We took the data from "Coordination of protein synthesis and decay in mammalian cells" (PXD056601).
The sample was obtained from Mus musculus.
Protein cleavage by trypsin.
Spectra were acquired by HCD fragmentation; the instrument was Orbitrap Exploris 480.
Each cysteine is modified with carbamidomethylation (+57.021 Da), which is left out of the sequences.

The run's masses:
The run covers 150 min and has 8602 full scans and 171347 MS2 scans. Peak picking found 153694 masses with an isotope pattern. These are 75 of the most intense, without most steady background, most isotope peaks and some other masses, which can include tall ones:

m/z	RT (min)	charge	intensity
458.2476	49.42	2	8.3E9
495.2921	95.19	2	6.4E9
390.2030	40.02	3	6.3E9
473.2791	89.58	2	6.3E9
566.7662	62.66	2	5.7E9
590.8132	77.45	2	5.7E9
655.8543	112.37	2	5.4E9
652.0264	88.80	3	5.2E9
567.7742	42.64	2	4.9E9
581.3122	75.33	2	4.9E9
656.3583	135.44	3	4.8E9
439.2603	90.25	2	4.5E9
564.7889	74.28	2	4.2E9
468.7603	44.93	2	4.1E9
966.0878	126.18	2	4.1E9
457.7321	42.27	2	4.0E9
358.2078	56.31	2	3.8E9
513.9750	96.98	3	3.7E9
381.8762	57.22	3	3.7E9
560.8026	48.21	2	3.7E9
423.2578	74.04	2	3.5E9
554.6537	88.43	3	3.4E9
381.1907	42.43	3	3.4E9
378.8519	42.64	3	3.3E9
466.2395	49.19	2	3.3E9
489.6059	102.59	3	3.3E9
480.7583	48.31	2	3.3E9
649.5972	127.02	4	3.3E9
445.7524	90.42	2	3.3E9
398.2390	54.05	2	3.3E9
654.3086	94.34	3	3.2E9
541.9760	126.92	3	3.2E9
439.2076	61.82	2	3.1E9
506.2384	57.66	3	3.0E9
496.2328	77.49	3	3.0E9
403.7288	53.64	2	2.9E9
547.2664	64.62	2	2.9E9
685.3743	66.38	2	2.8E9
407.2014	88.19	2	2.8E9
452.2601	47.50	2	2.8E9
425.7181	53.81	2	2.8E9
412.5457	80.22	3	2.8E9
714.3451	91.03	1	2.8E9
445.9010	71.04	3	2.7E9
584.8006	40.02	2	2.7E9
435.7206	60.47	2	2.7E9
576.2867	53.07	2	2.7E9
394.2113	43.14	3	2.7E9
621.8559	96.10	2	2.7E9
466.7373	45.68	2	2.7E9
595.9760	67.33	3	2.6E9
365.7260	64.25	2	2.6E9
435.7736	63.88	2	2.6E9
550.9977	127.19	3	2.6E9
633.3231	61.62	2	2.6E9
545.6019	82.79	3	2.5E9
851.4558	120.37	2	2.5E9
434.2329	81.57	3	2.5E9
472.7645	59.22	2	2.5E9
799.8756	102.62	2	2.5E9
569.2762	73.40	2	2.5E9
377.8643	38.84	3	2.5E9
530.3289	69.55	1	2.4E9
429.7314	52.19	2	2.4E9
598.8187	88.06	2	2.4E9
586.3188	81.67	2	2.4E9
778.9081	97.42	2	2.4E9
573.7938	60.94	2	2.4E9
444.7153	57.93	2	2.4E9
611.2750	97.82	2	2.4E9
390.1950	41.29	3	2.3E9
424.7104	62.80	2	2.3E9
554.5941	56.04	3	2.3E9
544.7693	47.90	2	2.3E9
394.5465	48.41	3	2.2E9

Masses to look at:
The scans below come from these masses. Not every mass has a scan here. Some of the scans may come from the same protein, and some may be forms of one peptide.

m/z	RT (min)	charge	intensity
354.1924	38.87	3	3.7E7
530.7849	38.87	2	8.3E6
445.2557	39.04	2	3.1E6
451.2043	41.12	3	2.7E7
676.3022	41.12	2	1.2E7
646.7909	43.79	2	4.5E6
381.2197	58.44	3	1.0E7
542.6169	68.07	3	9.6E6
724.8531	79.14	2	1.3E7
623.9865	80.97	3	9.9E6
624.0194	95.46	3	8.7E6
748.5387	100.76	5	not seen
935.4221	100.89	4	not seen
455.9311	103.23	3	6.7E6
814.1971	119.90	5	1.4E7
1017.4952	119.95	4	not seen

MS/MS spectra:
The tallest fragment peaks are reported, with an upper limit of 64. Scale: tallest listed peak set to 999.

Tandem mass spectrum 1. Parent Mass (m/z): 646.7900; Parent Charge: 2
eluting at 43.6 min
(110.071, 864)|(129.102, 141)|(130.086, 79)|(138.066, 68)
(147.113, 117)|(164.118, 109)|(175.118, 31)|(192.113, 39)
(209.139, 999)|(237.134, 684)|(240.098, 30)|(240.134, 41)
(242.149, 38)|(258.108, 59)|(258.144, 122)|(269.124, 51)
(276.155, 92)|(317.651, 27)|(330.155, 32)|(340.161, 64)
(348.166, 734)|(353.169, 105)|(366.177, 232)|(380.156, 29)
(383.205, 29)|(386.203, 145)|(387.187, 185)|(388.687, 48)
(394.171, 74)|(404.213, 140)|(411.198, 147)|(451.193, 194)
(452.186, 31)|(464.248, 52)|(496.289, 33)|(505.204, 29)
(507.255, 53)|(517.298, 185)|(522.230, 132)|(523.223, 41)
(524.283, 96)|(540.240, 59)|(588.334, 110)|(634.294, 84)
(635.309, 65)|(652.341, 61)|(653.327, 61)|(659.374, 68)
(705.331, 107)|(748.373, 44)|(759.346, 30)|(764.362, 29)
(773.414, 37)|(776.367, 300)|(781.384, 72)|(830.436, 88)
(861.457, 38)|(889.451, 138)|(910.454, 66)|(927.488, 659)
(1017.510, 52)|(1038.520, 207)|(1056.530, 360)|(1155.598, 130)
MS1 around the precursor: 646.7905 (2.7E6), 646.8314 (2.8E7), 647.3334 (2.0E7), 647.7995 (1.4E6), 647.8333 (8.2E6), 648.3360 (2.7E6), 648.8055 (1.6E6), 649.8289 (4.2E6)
Matched peaks: y1 +K at 147.113, y1-H2O at 129.102, y1-NH3 at 130.086, y2-NH3 at 258.144
Leading candidate: AQNSSGMMGGPQK
Est. probability: 60%
Source protein: B-cell CLL/lymphoma 9-like protein (Bcl9l, Q67FY2), if the peptide is right

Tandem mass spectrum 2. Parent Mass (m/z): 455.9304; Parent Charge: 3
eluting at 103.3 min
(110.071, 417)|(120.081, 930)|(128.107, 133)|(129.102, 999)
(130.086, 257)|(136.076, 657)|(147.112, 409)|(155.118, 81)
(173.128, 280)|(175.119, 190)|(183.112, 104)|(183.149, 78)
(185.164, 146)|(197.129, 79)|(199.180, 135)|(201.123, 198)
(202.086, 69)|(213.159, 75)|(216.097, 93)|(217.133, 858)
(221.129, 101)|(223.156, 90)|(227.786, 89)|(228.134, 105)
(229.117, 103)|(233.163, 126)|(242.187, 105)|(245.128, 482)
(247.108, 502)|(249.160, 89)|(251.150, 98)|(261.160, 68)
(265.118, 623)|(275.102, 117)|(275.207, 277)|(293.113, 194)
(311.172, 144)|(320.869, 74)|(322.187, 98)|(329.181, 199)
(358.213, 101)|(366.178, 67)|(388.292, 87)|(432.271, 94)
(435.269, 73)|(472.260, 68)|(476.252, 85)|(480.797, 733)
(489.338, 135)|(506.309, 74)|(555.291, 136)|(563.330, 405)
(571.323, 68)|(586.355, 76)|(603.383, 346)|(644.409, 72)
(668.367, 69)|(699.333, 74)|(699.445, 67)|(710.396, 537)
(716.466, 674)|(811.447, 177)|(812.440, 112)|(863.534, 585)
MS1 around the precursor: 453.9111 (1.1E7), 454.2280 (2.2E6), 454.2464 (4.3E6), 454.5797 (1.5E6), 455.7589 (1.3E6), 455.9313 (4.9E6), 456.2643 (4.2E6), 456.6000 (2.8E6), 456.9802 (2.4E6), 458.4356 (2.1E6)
Matched peaks: y1 +K at 147.112, y2 +K at 275.207, y3 +L at 388.292, y4 +T at 489.338, y5 +N at 603.383, y6 +L at 716.466, y7 +F at 863.534, y7 2+ at 432.271, y8 2+ +P at 480.797, y8 3+ at 320.869, b2 +EY at 293.113, y1-H2O at 129.102, y1-NH3 at 130.086, y5-NH3 at 586.355, y6-NH3 at 699.445, b2-H2O at 275.102, a2 at 265.118, NT internal at 216.097, PF-CO internal at 217.133, LN internal at 228.134, FL-CO internal at 233.163, LK internal at 242.187, PF internal at 245.128, FL internal at 261.160, LNT-H2O internal at 311.172, LNT internal at 329.181, LPF internal at 358.213, FLNT internal at 476.252, immonium F at 120.081, immonium Y at 136.076
Leading candidate: EYLPFLNTLKK
Est. probability: 99%
Source protein: Elongator complex protein 1 (Elp1, Q7TT37)

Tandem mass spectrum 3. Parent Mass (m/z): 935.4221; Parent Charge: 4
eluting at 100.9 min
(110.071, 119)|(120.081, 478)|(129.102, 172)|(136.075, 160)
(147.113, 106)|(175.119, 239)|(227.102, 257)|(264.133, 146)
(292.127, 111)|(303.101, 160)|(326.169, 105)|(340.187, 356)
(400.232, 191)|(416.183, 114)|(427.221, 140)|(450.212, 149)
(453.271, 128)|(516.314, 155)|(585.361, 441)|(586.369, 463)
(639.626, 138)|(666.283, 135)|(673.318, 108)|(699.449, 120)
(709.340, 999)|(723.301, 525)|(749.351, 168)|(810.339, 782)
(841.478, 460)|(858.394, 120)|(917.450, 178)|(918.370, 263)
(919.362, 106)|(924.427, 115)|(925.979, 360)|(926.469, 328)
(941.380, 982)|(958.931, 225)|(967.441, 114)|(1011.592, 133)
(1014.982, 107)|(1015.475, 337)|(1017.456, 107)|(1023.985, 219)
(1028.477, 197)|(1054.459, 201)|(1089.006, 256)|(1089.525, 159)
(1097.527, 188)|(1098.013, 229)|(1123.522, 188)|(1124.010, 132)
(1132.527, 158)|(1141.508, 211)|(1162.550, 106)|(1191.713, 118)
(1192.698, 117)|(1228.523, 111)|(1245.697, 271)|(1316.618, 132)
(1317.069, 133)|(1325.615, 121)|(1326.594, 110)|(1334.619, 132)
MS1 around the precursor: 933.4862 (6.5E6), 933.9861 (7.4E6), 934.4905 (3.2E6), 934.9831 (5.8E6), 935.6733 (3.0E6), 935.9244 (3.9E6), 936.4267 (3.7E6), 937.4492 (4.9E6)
Matched peaks: y1 +R at 175.119, y4 +MSG at 450.212, y6 +SE at 666.283, y7 +G at 723.301, y8 +S at 810.339, y9 +M at 941.380, y10 +I at 1054.459, y11 +S at 1141.508, y12 +S at 1228.523, b18 2+ at 967.441, b19 2+ +L at 1023.985, b20 2+ +F at 1097.527, b8-NH3 at 858.394, b10-H2O at 1123.522, b18-NH3 2+ at 958.931, b19-H2O 2+ at 1014.982, b19-NH3 2+ at 1015.475, b20-NH3 2+ at 1089.006, b21-NH3 2+ at 1132.527, b25-NH3 2+ at 1334.619, PE internal at 227.102, immonium H at 110.071, immonium F at 120.081
Leading candidate: QAPQVHVDHEVAHGPESDLFSETSSIMSGSEMSGR
Est. probability: 90%
Source protein: Elongator complex protein 1 (Elp1, Q7TT37)
Further peaks fit a co-eluting peptide: GTSYQSPHGIPIDLLDR, 2+, precursor 934.98. Ions: y4 at 516.314, y7 at 841.478, b10 at 1028.477, y11 at 1245.697

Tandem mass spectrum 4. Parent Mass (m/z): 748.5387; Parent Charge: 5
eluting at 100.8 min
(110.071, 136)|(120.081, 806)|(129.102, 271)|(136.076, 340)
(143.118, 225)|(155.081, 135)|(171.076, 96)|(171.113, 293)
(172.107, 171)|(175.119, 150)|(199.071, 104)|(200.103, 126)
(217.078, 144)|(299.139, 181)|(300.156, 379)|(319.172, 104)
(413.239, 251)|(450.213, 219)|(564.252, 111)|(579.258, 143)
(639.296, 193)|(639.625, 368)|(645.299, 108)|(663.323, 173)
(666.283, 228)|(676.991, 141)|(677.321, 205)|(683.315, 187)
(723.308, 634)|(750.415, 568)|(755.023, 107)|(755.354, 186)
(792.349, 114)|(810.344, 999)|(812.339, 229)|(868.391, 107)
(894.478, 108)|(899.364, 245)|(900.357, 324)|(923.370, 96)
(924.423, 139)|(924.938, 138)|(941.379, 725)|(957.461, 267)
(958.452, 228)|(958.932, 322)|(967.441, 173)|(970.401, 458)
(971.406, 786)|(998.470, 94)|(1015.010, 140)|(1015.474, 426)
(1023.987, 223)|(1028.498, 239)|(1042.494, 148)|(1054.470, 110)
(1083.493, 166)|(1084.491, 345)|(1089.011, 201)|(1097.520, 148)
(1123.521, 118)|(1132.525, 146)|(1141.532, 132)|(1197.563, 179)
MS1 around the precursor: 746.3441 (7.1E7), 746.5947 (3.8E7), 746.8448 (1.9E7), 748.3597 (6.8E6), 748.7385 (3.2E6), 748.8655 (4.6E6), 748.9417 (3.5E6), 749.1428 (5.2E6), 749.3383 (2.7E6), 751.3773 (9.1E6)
Same neutral mass as scan 3, at another charge and at about the same time. Recurring here: scan 3's b20 2+, y1, y4, y6, y7, y8, y9 and y10.
Matched peaks: y1 +R at 175.119, y3 +SG at 319.172, y4 +M at 450.213, y5 +E at 579.258, y6 +S at 666.283, y7 +G at 723.308, y8 +S at 810.344, y9 +M at 941.379, y10 +I at 1054.470, b2 +QA at 200.103, b10 at 1141.532, b18 2+ at 967.441, b18 3+ at 645.299, b19 2+ +L at 1023.987, b20 2+ +F at 1097.520, y9-H2O at 923.370, b10-H2O at 1123.521, b18-NH3 2+ at 958.932, b19-NH3 2+ at 1015.474, b20-NH3 2+ at 1089.011, b21-NH3 2+ at 1132.525, a2 at 172.107, GP internal at 155.081, immonium H at 110.071, immonium F at 120.081
Leading candidate: QAPQVHVDHEVAHGPESDLFSETSSIMSGSEMSGR
Est. probability: 90%
Source protein: Elongator complex protein 1 (Elp1, Q7TT37)
Further peaks fit a co-eluting peptide: GLELIASENFCSR, 2+, precursor 748.36. Ions: b2 at 171.113, b3 at 300.156, b4 at 413.239, y6 at 812.339, y7 at 899.364, y8 at 970.401, y9 at 1083.493

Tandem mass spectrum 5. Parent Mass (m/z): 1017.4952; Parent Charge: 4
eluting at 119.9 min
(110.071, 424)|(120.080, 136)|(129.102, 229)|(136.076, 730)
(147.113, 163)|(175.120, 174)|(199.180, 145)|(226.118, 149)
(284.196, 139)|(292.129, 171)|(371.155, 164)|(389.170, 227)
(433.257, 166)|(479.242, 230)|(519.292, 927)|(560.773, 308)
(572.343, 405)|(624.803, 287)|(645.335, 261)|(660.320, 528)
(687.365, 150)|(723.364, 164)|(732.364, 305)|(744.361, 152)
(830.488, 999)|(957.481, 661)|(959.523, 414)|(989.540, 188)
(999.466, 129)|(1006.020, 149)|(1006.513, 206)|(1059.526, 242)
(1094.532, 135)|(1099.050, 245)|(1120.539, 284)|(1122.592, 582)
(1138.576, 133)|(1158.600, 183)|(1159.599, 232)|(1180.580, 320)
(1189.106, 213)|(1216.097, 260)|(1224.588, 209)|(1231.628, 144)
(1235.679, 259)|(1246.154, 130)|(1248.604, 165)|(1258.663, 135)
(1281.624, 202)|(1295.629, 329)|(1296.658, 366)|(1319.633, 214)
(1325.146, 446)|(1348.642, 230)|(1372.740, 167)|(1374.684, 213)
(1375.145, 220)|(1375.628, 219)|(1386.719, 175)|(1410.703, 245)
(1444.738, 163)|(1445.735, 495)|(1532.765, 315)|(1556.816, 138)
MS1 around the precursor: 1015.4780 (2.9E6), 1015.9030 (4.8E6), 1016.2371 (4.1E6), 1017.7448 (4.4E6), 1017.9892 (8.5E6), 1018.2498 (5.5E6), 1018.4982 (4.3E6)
Matched peaks: y1 +R at 175.120, y8 at 830.488, y9 +E at 959.523, y10 +Y at 1122.592, y11 +L at 1235.679, y12 +H at 1372.740, y17 2+ at 1006.020, y19 2+ +GE at 1099.050, y20 2+ +Y at 1180.580, y21 2+ +A at 1216.097, y22 2+ +M at 1281.624, y23 2+ +S at 1325.146, y24 2+ +V at 1374.684, b3 +LYR at 433.257, b5 +PD at 645.335, b6 +S at 732.364, b8 +PQ at 957.481, b8 2+ at 479.242, b9 +Y at 1120.539, b9 2+ at 560.773, b10 +Q at 1248.604, b10 2+ at 624.803, b11 +A at 1319.633, b11 2+ at 660.320, b13-H2O 2+ at 744.361, PQ internal at 226.118, QY internal at 292.129, immonium H at 110.071, immonium F at 120.080, immonium Y at 136.076, y17 2+ M+1 at 1006.513
Leading candidate: LYRPDSPQYQAVSMAYGEHLMQEHLYEPAGLVFAR
Est. probability: 99%
Source protein: Elongator complex protein 1 (Elp1, Q7TT37)

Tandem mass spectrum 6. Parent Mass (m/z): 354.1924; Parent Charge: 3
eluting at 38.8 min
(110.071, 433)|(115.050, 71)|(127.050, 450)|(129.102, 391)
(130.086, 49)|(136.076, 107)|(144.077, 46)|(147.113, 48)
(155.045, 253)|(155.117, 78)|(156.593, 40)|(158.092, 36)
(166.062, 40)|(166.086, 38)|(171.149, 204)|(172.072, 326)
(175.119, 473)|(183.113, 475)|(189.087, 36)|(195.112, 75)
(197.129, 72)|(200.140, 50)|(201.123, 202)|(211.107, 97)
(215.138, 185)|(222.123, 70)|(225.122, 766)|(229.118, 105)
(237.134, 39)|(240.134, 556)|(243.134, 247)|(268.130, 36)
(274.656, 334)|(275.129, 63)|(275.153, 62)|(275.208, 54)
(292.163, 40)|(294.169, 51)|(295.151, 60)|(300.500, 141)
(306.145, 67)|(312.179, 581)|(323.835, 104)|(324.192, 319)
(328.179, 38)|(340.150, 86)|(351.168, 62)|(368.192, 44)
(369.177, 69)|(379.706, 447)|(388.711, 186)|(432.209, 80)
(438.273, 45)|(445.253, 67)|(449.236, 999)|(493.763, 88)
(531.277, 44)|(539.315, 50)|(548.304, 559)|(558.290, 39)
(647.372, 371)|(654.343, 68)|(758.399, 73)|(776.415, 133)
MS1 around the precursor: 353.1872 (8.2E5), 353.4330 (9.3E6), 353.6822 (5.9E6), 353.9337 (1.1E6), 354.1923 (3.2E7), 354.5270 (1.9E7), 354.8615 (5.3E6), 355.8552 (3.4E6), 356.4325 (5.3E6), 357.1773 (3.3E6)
Matched peaks: y1 +R at 175.119, y2 +H at 312.179, y2 2+ at 156.593, y3 +H at 449.236, y3 2+ at 225.122, y4 +V at 548.304, y4 2+ at 274.656, y5 +V at 647.372, y5 2+ at 324.192, y6 +E at 776.415, y6 2+ at 388.711, y7 2+ +L at 445.253, b2 +GN at 172.072, y1-NH3 at 158.092, y2-H2O at 294.169, y2-NH3 at 295.151, y3-NH3 at 432.209, y4-NH3 at 531.277, y6-H2O at 758.399, y6-H2O 2+ at 379.706, y8-NH3 2+ at 493.763, b2-NH3 at 155.045, b3-NH3 at 268.130, a2 at 144.077, EV-CO internal at 201.123, EV-H2O internal at 211.107, LE-CO internal at 215.138, EV internal at 229.118, VH internal at 237.134, LE internal at 243.134, immonium H at 110.071
Leading candidate: GNLEVVHHR
Est. probability: 99%
Source protein: Elongator complex protein 1 (Elp1, Q7TT37)

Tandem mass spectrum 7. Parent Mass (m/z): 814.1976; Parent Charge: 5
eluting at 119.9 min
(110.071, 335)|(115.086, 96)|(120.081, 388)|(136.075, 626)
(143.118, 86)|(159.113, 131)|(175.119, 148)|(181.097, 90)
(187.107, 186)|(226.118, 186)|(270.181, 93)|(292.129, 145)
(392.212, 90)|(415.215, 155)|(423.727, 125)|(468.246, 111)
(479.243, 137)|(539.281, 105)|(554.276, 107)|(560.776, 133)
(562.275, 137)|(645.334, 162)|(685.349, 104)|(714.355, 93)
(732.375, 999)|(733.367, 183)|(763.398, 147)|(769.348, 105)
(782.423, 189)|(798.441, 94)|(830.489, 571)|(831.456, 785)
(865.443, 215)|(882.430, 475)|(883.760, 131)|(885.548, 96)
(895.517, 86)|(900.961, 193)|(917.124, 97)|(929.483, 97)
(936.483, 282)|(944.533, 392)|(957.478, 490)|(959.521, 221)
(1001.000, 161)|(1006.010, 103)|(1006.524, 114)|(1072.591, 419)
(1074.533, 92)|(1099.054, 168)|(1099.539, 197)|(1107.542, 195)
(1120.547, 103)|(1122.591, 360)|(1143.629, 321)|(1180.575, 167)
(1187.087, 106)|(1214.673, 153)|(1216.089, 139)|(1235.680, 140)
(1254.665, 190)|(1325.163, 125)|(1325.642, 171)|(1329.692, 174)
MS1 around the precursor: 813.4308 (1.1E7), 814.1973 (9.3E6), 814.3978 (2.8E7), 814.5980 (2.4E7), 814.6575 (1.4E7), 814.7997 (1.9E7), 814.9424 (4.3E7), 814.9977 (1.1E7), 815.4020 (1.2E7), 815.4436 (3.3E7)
The same neutral mass as scan 5, at another charge and at about the same time. Recurring here: that scan's y8, y9, y10, y11, y17 2+, y19 2+, y20 2+ and y21 2+.
Matched peaks: y1 +R at 175.119, y8 at 830.489, y9 +E at 959.521, y10 +Y at 1122.591, y11 +L at 1235.680, y17 2+ at 1006.010, y19 2+ +GE at 1099.054, y20 2+ +Y at 1180.575, y21 2+ +A at 1216.089, y23 3+ +SM at 883.760, b5 at 645.334, b6 +S at 732.375, b7 2+ +P at 415.215, b8 +Q at 957.478, b8 2+ at 479.243, b9 +Y at 1120.547, b9 2+ at 560.776, b6-H2O at 714.355, a8 at 929.483, PQ internal at 226.118, GLV internal at 270.181, QY internal at 292.129, immonium H at 110.071, immonium F at 120.081, immonium Y at 136.075
Leading candidate: LYRPDSPQYQAVSMAYGEHLMQEHLYEPAGLVFAR
Est. probability: 90%
Source protein: Elongator complex protein 1 (Elp1, Q7TT37)
Further peaks fit a co-eluting peptide: SVLDAAQIVGLNCLR, 2+, precursor 814.95. Ions: b2 at 187.107, y4 at 562.275, b7 at 685.349, b8 at 798.441, y8 at 944.533, y9 at 1072.591, y10 at 1143.629, y11 at 1214.673, y12 at 1329.692

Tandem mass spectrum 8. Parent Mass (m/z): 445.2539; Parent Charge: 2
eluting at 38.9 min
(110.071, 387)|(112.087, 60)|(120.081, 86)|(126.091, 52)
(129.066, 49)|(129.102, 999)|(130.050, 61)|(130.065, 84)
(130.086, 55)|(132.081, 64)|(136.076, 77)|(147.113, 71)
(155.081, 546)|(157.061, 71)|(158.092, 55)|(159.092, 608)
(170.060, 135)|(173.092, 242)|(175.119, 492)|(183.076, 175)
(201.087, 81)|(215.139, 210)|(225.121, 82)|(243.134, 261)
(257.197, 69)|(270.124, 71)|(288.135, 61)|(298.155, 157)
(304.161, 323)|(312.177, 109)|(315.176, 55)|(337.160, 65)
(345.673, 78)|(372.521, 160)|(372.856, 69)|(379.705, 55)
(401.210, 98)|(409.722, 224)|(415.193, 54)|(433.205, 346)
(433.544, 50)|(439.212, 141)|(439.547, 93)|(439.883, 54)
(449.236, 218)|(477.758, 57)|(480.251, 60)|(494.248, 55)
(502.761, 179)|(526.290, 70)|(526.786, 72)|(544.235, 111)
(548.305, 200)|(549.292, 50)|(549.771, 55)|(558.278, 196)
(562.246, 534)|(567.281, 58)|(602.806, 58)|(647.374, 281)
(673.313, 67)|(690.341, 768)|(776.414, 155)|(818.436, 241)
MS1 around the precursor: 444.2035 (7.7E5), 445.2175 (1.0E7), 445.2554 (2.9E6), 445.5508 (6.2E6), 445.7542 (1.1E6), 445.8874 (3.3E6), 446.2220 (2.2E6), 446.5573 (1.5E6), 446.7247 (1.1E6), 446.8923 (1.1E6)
Relative to scan 6, this peptide measures about 171.06 Da lighter. Shared peaks include scan 6's y1, y2, y3, y4, y5 and y6.
Matched peaks: y1 +R at 175.119, y2 +H at 312.177, y3 +H at 449.236, y4 +V at 548.305, y5 +V at 647.374, y6 +E at 776.414, b2 +LE at 243.134, y1-NH3 at 158.092, y6-H2O 2+ at 379.705, b2-H2O at 225.121, a2 at 215.139, immonium H at 110.071, immonium R-NH3 at 112.087
Leading candidate: LEVVHHR
Est. probability: 99%
Source protein: Elongator complex protein 1 (Elp1, Q7TT37)

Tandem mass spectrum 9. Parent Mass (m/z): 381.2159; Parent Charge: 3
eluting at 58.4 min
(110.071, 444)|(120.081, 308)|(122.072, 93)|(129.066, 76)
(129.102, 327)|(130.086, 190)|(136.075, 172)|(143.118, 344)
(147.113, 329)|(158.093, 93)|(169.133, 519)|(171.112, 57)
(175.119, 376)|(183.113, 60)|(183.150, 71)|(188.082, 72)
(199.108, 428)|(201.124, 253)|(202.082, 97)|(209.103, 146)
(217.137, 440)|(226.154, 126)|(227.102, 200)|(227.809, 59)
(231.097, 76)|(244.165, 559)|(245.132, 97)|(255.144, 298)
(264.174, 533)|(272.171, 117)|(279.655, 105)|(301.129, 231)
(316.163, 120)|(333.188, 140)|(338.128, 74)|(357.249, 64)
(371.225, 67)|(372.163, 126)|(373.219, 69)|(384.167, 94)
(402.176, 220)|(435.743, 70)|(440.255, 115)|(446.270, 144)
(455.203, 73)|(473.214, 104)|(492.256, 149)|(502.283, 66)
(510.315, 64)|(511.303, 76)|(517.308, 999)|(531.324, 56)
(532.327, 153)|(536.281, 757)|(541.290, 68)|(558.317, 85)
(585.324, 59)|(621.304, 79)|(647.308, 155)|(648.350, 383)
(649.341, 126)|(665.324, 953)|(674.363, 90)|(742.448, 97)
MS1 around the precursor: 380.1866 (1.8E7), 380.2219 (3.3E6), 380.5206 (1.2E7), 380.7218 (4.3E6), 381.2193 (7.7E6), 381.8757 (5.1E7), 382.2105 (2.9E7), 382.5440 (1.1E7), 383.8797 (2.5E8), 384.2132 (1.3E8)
Matched peaks: y1 +R at 175.119, y4 2+ +PVR at 264.174, y6 2+ +VD at 371.225, y7 2+ +E at 435.743, b2 +GL at 171.112, y1-NH3 at 158.093, y4-NH3 at 510.315, a2 at 143.118, a3 at 244.165
Leading candidate: GLTEVDPVRR
Est. probability: 98%
Source protein: Elongator complex protein 1 (Elp1, Q7TT37)
Further peaks fit a co-eluting peptide: TYHALSNLPK, 3+, precursor 381.88. Ions: y1 at 147.113, y3 at 357.249, b3 at 402.176, b4 at 473.214, y7 at 742.448

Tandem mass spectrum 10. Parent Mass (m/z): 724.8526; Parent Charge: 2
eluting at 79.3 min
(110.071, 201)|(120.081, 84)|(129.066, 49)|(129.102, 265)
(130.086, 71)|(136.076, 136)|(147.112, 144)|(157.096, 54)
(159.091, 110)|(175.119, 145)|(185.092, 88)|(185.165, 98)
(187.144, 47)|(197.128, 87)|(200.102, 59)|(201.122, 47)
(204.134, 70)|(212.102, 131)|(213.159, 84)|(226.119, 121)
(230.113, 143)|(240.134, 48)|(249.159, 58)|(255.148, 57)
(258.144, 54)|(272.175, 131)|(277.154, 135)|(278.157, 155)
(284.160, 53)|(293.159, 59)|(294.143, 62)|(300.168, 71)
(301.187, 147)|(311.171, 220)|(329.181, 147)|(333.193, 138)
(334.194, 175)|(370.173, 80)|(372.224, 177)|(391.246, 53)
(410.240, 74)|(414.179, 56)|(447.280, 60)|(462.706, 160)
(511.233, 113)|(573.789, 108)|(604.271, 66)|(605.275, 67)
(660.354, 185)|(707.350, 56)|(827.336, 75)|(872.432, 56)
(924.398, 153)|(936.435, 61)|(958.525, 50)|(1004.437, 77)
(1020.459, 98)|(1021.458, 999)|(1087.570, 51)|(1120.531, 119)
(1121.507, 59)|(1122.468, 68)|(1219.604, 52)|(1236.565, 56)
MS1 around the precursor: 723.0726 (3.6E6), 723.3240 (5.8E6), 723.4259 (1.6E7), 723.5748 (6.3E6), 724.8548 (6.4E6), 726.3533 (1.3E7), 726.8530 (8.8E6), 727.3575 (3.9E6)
Matched peaks: y1 +R at 175.119, y6 2+ at 414.179, y7 +P at 924.398, y7 2+ at 462.706, y8 +P at 1021.458, y8 2+ at 511.233, y9 +V at 1120.531, y10 +V at 1219.604, b2 +QT at 230.113, b3 +V at 329.181, y8-NH3 at 1004.437, b2-H2O at 212.102, b3-H2O at 311.171, b4-H2O at 410.240, a3 at 301.187, VP internal at 197.128, TV internal at 201.122, immonium Y at 136.076
Leading candidate: QTVVPPPMCTYR
Est. probability: 95%
Source protein: Elongator complex protein 1 (Elp1, Q7TT37)

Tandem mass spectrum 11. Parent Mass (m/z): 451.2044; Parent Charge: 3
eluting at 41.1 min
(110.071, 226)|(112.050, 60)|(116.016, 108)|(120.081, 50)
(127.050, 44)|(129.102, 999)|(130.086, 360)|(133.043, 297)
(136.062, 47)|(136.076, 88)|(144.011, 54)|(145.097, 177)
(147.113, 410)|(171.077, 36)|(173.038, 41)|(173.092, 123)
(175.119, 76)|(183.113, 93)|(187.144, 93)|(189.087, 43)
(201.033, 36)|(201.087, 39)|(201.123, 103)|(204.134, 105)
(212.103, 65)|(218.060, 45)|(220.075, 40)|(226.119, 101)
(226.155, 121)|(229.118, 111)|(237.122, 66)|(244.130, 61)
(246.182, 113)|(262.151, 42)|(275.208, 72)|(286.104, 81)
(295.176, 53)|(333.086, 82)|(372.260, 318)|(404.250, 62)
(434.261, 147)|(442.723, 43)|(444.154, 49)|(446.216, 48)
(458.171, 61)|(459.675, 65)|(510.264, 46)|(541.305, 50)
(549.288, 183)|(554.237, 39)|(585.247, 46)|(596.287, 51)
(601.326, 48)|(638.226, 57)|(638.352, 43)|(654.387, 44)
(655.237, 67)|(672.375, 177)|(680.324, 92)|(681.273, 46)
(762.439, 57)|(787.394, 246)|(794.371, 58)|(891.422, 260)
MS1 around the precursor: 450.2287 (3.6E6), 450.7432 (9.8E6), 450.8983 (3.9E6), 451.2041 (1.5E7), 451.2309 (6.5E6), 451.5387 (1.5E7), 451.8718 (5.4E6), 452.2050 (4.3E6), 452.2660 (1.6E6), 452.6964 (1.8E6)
Matched peaks: y1 +K at 147.113, y2 +V at 246.182, y4 +ST at 434.261, y5 +D at 549.288, y6 +M at 680.324, y7 +N at 794.371, y8 +P at 891.422, y8 2+ at 446.216, y9 2+ +K at 510.264, y11 2+ +GD at 596.287, b2 +CG at 218.060, b3 +D at 333.086, b8 2+ at 459.675, y1-H2O at 129.102, y1-NH3 at 130.086, b4-NH3 at 444.154, a1 at 133.043, PNMD internal at 458.171
Leading candidate: CGDKPNMDSTVK
Est. probability: 99%
Source protein: Elongator complex protein 1 (Elp1, Q7TT37)

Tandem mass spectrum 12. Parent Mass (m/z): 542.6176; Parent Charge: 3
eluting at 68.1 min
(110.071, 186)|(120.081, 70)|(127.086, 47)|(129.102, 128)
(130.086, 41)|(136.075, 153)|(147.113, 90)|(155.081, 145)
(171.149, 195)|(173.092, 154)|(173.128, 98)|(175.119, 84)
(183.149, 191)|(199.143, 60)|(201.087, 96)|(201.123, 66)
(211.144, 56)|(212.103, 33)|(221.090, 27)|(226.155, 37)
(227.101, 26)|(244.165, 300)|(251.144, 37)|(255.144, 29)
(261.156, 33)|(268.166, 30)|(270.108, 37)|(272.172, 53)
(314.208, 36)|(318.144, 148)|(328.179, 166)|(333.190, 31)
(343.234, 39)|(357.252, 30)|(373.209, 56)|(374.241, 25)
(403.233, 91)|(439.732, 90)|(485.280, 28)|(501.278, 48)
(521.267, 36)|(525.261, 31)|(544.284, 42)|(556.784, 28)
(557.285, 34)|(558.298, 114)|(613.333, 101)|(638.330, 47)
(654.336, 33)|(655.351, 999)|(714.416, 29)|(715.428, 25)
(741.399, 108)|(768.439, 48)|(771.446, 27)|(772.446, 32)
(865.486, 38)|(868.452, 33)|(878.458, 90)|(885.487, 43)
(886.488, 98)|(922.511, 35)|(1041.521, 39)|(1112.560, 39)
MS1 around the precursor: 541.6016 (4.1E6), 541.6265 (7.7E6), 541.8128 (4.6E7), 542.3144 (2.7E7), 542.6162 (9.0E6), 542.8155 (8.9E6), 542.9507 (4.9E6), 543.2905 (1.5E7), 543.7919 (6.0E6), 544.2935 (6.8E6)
Matched peaks: y1 +R at 175.119, y2 +P at 272.172, y4 +NV at 485.280, y6 +QQ at 741.399, y7 +H at 878.458, y7 2+ at 439.732, y8 +Y at 1041.521, y8 2+ at 521.267, y9 +A at 1112.560, y9 2+ at 556.784, b2 +AE at 201.087, y2-NH3 at 255.144, b3-H2O at 270.108, a2 at 173.092, SIL internal at 314.208, immonium H at 110.071, immonium Y at 136.075, y9 2+ M+1 at 557.285
Leading candidate: AESILAYHQQNVPR
Est. probability: 99%
Source protein: B-cell CLL/lymphoma 9-like protein (Bcl9l, Q67FY2)

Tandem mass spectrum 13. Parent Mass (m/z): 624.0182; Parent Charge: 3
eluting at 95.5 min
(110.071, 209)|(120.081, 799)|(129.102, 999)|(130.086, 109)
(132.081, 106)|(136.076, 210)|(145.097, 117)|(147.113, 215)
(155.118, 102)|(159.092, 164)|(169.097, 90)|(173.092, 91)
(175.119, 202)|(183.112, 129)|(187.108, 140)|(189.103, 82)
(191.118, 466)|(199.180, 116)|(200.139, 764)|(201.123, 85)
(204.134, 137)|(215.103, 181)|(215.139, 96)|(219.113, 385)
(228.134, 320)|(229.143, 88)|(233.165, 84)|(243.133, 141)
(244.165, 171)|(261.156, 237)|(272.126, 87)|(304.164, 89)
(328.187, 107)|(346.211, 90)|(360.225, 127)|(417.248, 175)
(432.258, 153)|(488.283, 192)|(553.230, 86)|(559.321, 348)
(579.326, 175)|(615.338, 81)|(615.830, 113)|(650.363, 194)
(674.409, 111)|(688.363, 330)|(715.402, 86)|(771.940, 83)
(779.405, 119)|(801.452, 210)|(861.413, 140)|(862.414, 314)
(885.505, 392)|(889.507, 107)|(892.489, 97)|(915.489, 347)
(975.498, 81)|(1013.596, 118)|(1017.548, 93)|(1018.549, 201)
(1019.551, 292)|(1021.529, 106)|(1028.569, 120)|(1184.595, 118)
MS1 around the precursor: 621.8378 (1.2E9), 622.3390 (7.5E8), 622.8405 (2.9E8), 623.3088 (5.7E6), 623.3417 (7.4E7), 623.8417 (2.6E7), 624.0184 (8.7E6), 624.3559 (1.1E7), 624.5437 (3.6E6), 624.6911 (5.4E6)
Matched peaks: y1 +K at 147.113, y3 +AQ at 346.211, y8 at 885.505, y9 +K at 1013.596, y13 2+ at 715.402, y14 2+ +I at 771.940, b2 +VD at 215.103, b3 +I at 328.187, y1-H2O at 129.102, y1-NH3 at 130.086, a2 at 187.108
Leading candidate: VDIIETSVKPSILEAQK
Est. probability: 90%
Source protein: Elongator complex protein 1 (Elp1, Q7TT37)
Further peaks fit a co-eluting peptide: TADHQYMEGFKYELEAFKER, 4+, precursor 623.79. Ions: b2 at 173.092, y1 at 175.119, y2 at 304.164, y3 at 432.258, y4 at 579.326, y5 at 650.363, y6 at 779.405, y7 at 892.489, y8 at 1021.529, y9 at 1184.595

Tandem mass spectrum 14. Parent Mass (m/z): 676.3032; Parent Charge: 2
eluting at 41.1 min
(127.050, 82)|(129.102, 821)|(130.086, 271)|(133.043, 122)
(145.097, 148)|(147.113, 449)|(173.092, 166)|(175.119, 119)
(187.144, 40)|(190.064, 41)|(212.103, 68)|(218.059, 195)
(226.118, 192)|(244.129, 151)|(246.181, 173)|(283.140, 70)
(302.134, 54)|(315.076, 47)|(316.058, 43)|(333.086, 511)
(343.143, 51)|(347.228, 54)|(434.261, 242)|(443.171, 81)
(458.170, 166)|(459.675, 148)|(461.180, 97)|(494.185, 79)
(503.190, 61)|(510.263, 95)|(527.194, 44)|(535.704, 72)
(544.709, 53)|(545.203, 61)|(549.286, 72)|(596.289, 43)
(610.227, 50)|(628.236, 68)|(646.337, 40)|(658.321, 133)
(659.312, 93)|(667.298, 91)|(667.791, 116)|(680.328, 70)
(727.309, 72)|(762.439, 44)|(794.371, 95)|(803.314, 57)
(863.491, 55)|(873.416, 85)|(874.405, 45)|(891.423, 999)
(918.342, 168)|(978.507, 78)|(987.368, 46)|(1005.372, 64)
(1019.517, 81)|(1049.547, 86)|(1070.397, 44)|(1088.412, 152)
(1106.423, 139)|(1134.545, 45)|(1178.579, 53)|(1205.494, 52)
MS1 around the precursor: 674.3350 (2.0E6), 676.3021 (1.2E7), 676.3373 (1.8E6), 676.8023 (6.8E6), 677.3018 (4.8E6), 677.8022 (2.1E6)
Same neutral mass as scan 11, at another charge and at about the same time. Recurring here: that scan's y2, y4, y5, y6, y7, y8, y9 2+ and y11 2+.
Matched peaks: y1 +K at 147.113, y2 +V at 246.181, y3 +T at 347.228, y4 +S at 434.261, y5 +D at 549.286, y6 +M at 680.328, y7 +N at 794.371, y8 +P at 891.423, y9 +K at 1019.517, y9 2+ at 510.263, y10 +D at 1134.545, y11 2+ +G at 596.289, b2 +CG at 218.059, b3 +D at 333.086, b4 +K at 461.180, b7 +PNM at 803.314, b8 +D at 918.342, b8 2+ at 459.675, b9 +S at 1005.372, b9 2+ at 503.190, b10 +T at 1106.423, b11 +V at 1205.494, y1-H2O at 129.102, y1-NH3 at 130.086, y8-H2O at 873.416, y8-NH3 at 874.405, b3-H2O at 315.076, b4-H2O at 443.171, b9-H2O at 987.368, b9-H2O 2+ at 494.185, b10-H2O at 1088.412, b10-H2O 2+ at 544.709, b10-NH3 2+ at 545.203, a1 at 133.043, a2 at 190.064, precursor-H2O 2+ at 667.298, precursor-NH3 2+ at 667.791, PN internal at 212.103, DK internal at 244.129, PNM internal at 343.143, PNMD internal at 458.170
Leading candidate: CGDKPNMDSTVK
Est. probability: 99%
Source protein: Elongator complex protein 1 (Elp1, Q7TT37)

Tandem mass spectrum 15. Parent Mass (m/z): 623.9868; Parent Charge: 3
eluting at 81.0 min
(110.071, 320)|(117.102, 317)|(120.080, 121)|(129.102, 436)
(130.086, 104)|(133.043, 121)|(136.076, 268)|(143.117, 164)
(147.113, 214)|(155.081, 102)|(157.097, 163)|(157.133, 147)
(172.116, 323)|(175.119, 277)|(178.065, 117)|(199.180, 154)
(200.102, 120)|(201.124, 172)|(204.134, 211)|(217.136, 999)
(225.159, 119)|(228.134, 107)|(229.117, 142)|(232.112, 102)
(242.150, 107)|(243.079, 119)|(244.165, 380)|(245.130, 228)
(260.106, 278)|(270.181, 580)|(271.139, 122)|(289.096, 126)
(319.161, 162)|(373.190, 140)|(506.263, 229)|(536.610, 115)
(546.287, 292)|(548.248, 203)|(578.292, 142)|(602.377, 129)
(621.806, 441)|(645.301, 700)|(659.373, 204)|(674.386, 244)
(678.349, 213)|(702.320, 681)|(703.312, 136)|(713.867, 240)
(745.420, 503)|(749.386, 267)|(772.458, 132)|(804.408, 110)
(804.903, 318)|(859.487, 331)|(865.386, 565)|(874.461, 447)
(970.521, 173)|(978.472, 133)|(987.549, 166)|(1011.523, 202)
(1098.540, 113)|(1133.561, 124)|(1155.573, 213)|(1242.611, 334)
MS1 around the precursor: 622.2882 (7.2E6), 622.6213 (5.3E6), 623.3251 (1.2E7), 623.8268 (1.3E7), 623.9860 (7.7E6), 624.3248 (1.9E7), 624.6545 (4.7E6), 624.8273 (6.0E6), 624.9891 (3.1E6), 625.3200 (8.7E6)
Matched peaks: y1 +R at 175.119, y6 at 674.386, y7 +A at 745.420, y8 +E at 874.461, y9 +H at 1011.523, y9 2+ at 506.263, y11 +GS at 1155.573, y11 2+ at 578.292, y12 +S at 1242.611, y12 2+ at 621.806, y13 2+ +L at 678.349, y14 2+ +A at 713.867, y15 2+ +A at 749.386, b2 +ML at 245.130, b3 +Q at 373.190, y16-H2O 2+ at 804.408, y16-NH3 2+ at 804.903, a2 at 217.136, QAA internal at 271.139, immonium H at 110.071
Leading candidate: MLQAALSGSHEASGEILR
Est. probability: 99%
Source protein: Elongator complex protein 1 (Elp1, Q7TT37)
Further peaks fit a co-eluting peptide: VCQSLINLDGK, 2+, precursor 623.82. Ions: y1 at 147.113, y2 at 204.134, b2 at 260.106, y3 at 319.161, y5 at 546.287, y6 at 659.373, y7 at 772.458, y8 at 859.487, y9 at 987.549

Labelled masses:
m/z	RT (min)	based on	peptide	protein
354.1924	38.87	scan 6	GNLEVVHHR	Elp1
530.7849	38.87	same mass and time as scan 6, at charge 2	GNLEVVHHR	Elp1
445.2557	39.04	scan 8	LEVVHHR	Elp1
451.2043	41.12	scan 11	CGDKPNMDSTVK	Elp1
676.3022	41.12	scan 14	CGDKPNMDSTVK	Elp1
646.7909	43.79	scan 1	AQNSSGMMGGPQK (uncertain)	Bcl9l, if the peptide is right
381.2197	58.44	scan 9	GLTEVDPVRR	Elp1
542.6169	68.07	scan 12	AESILAYHQQNVPR	Bcl9l
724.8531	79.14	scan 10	QTVVPPPMCTYR	Elp1
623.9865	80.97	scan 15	MLQAALSGSHEASGEILR	Elp1
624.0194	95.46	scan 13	VDIIETSVKPSILEAQK	Elp1
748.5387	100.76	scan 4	QAPQVHVDHEVAHGPESDLFSETSSIMSGSEMSGR	Elp1
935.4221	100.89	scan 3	QAPQVHVDHEVAHGPESDLFSETSSIMSGSEMSGR	Elp1
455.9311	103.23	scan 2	EYLPFLNTLKK	Elp1
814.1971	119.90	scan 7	LYRPDSPQYQAVSMAYGEHLMQEHLYEPAGLVFAR	Elp1
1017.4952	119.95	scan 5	LYRPDSPQYQAVSMAYGEHLMQEHLYEPAGLVFAR	Elp1

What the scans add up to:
- Scans 2, 3, 4, 5, 6, 7, 8, 9, 10, 11, 13, 14 and 15: 10 peptides of Elongator complex protein 1 (Elp1, Q7TT37). These scans cover residues 40-49, 406-417, 451-462, 673-690, 715-723, 917-927, 978-1012, 1103-1119 and 1148-1182 of its 1333 residues.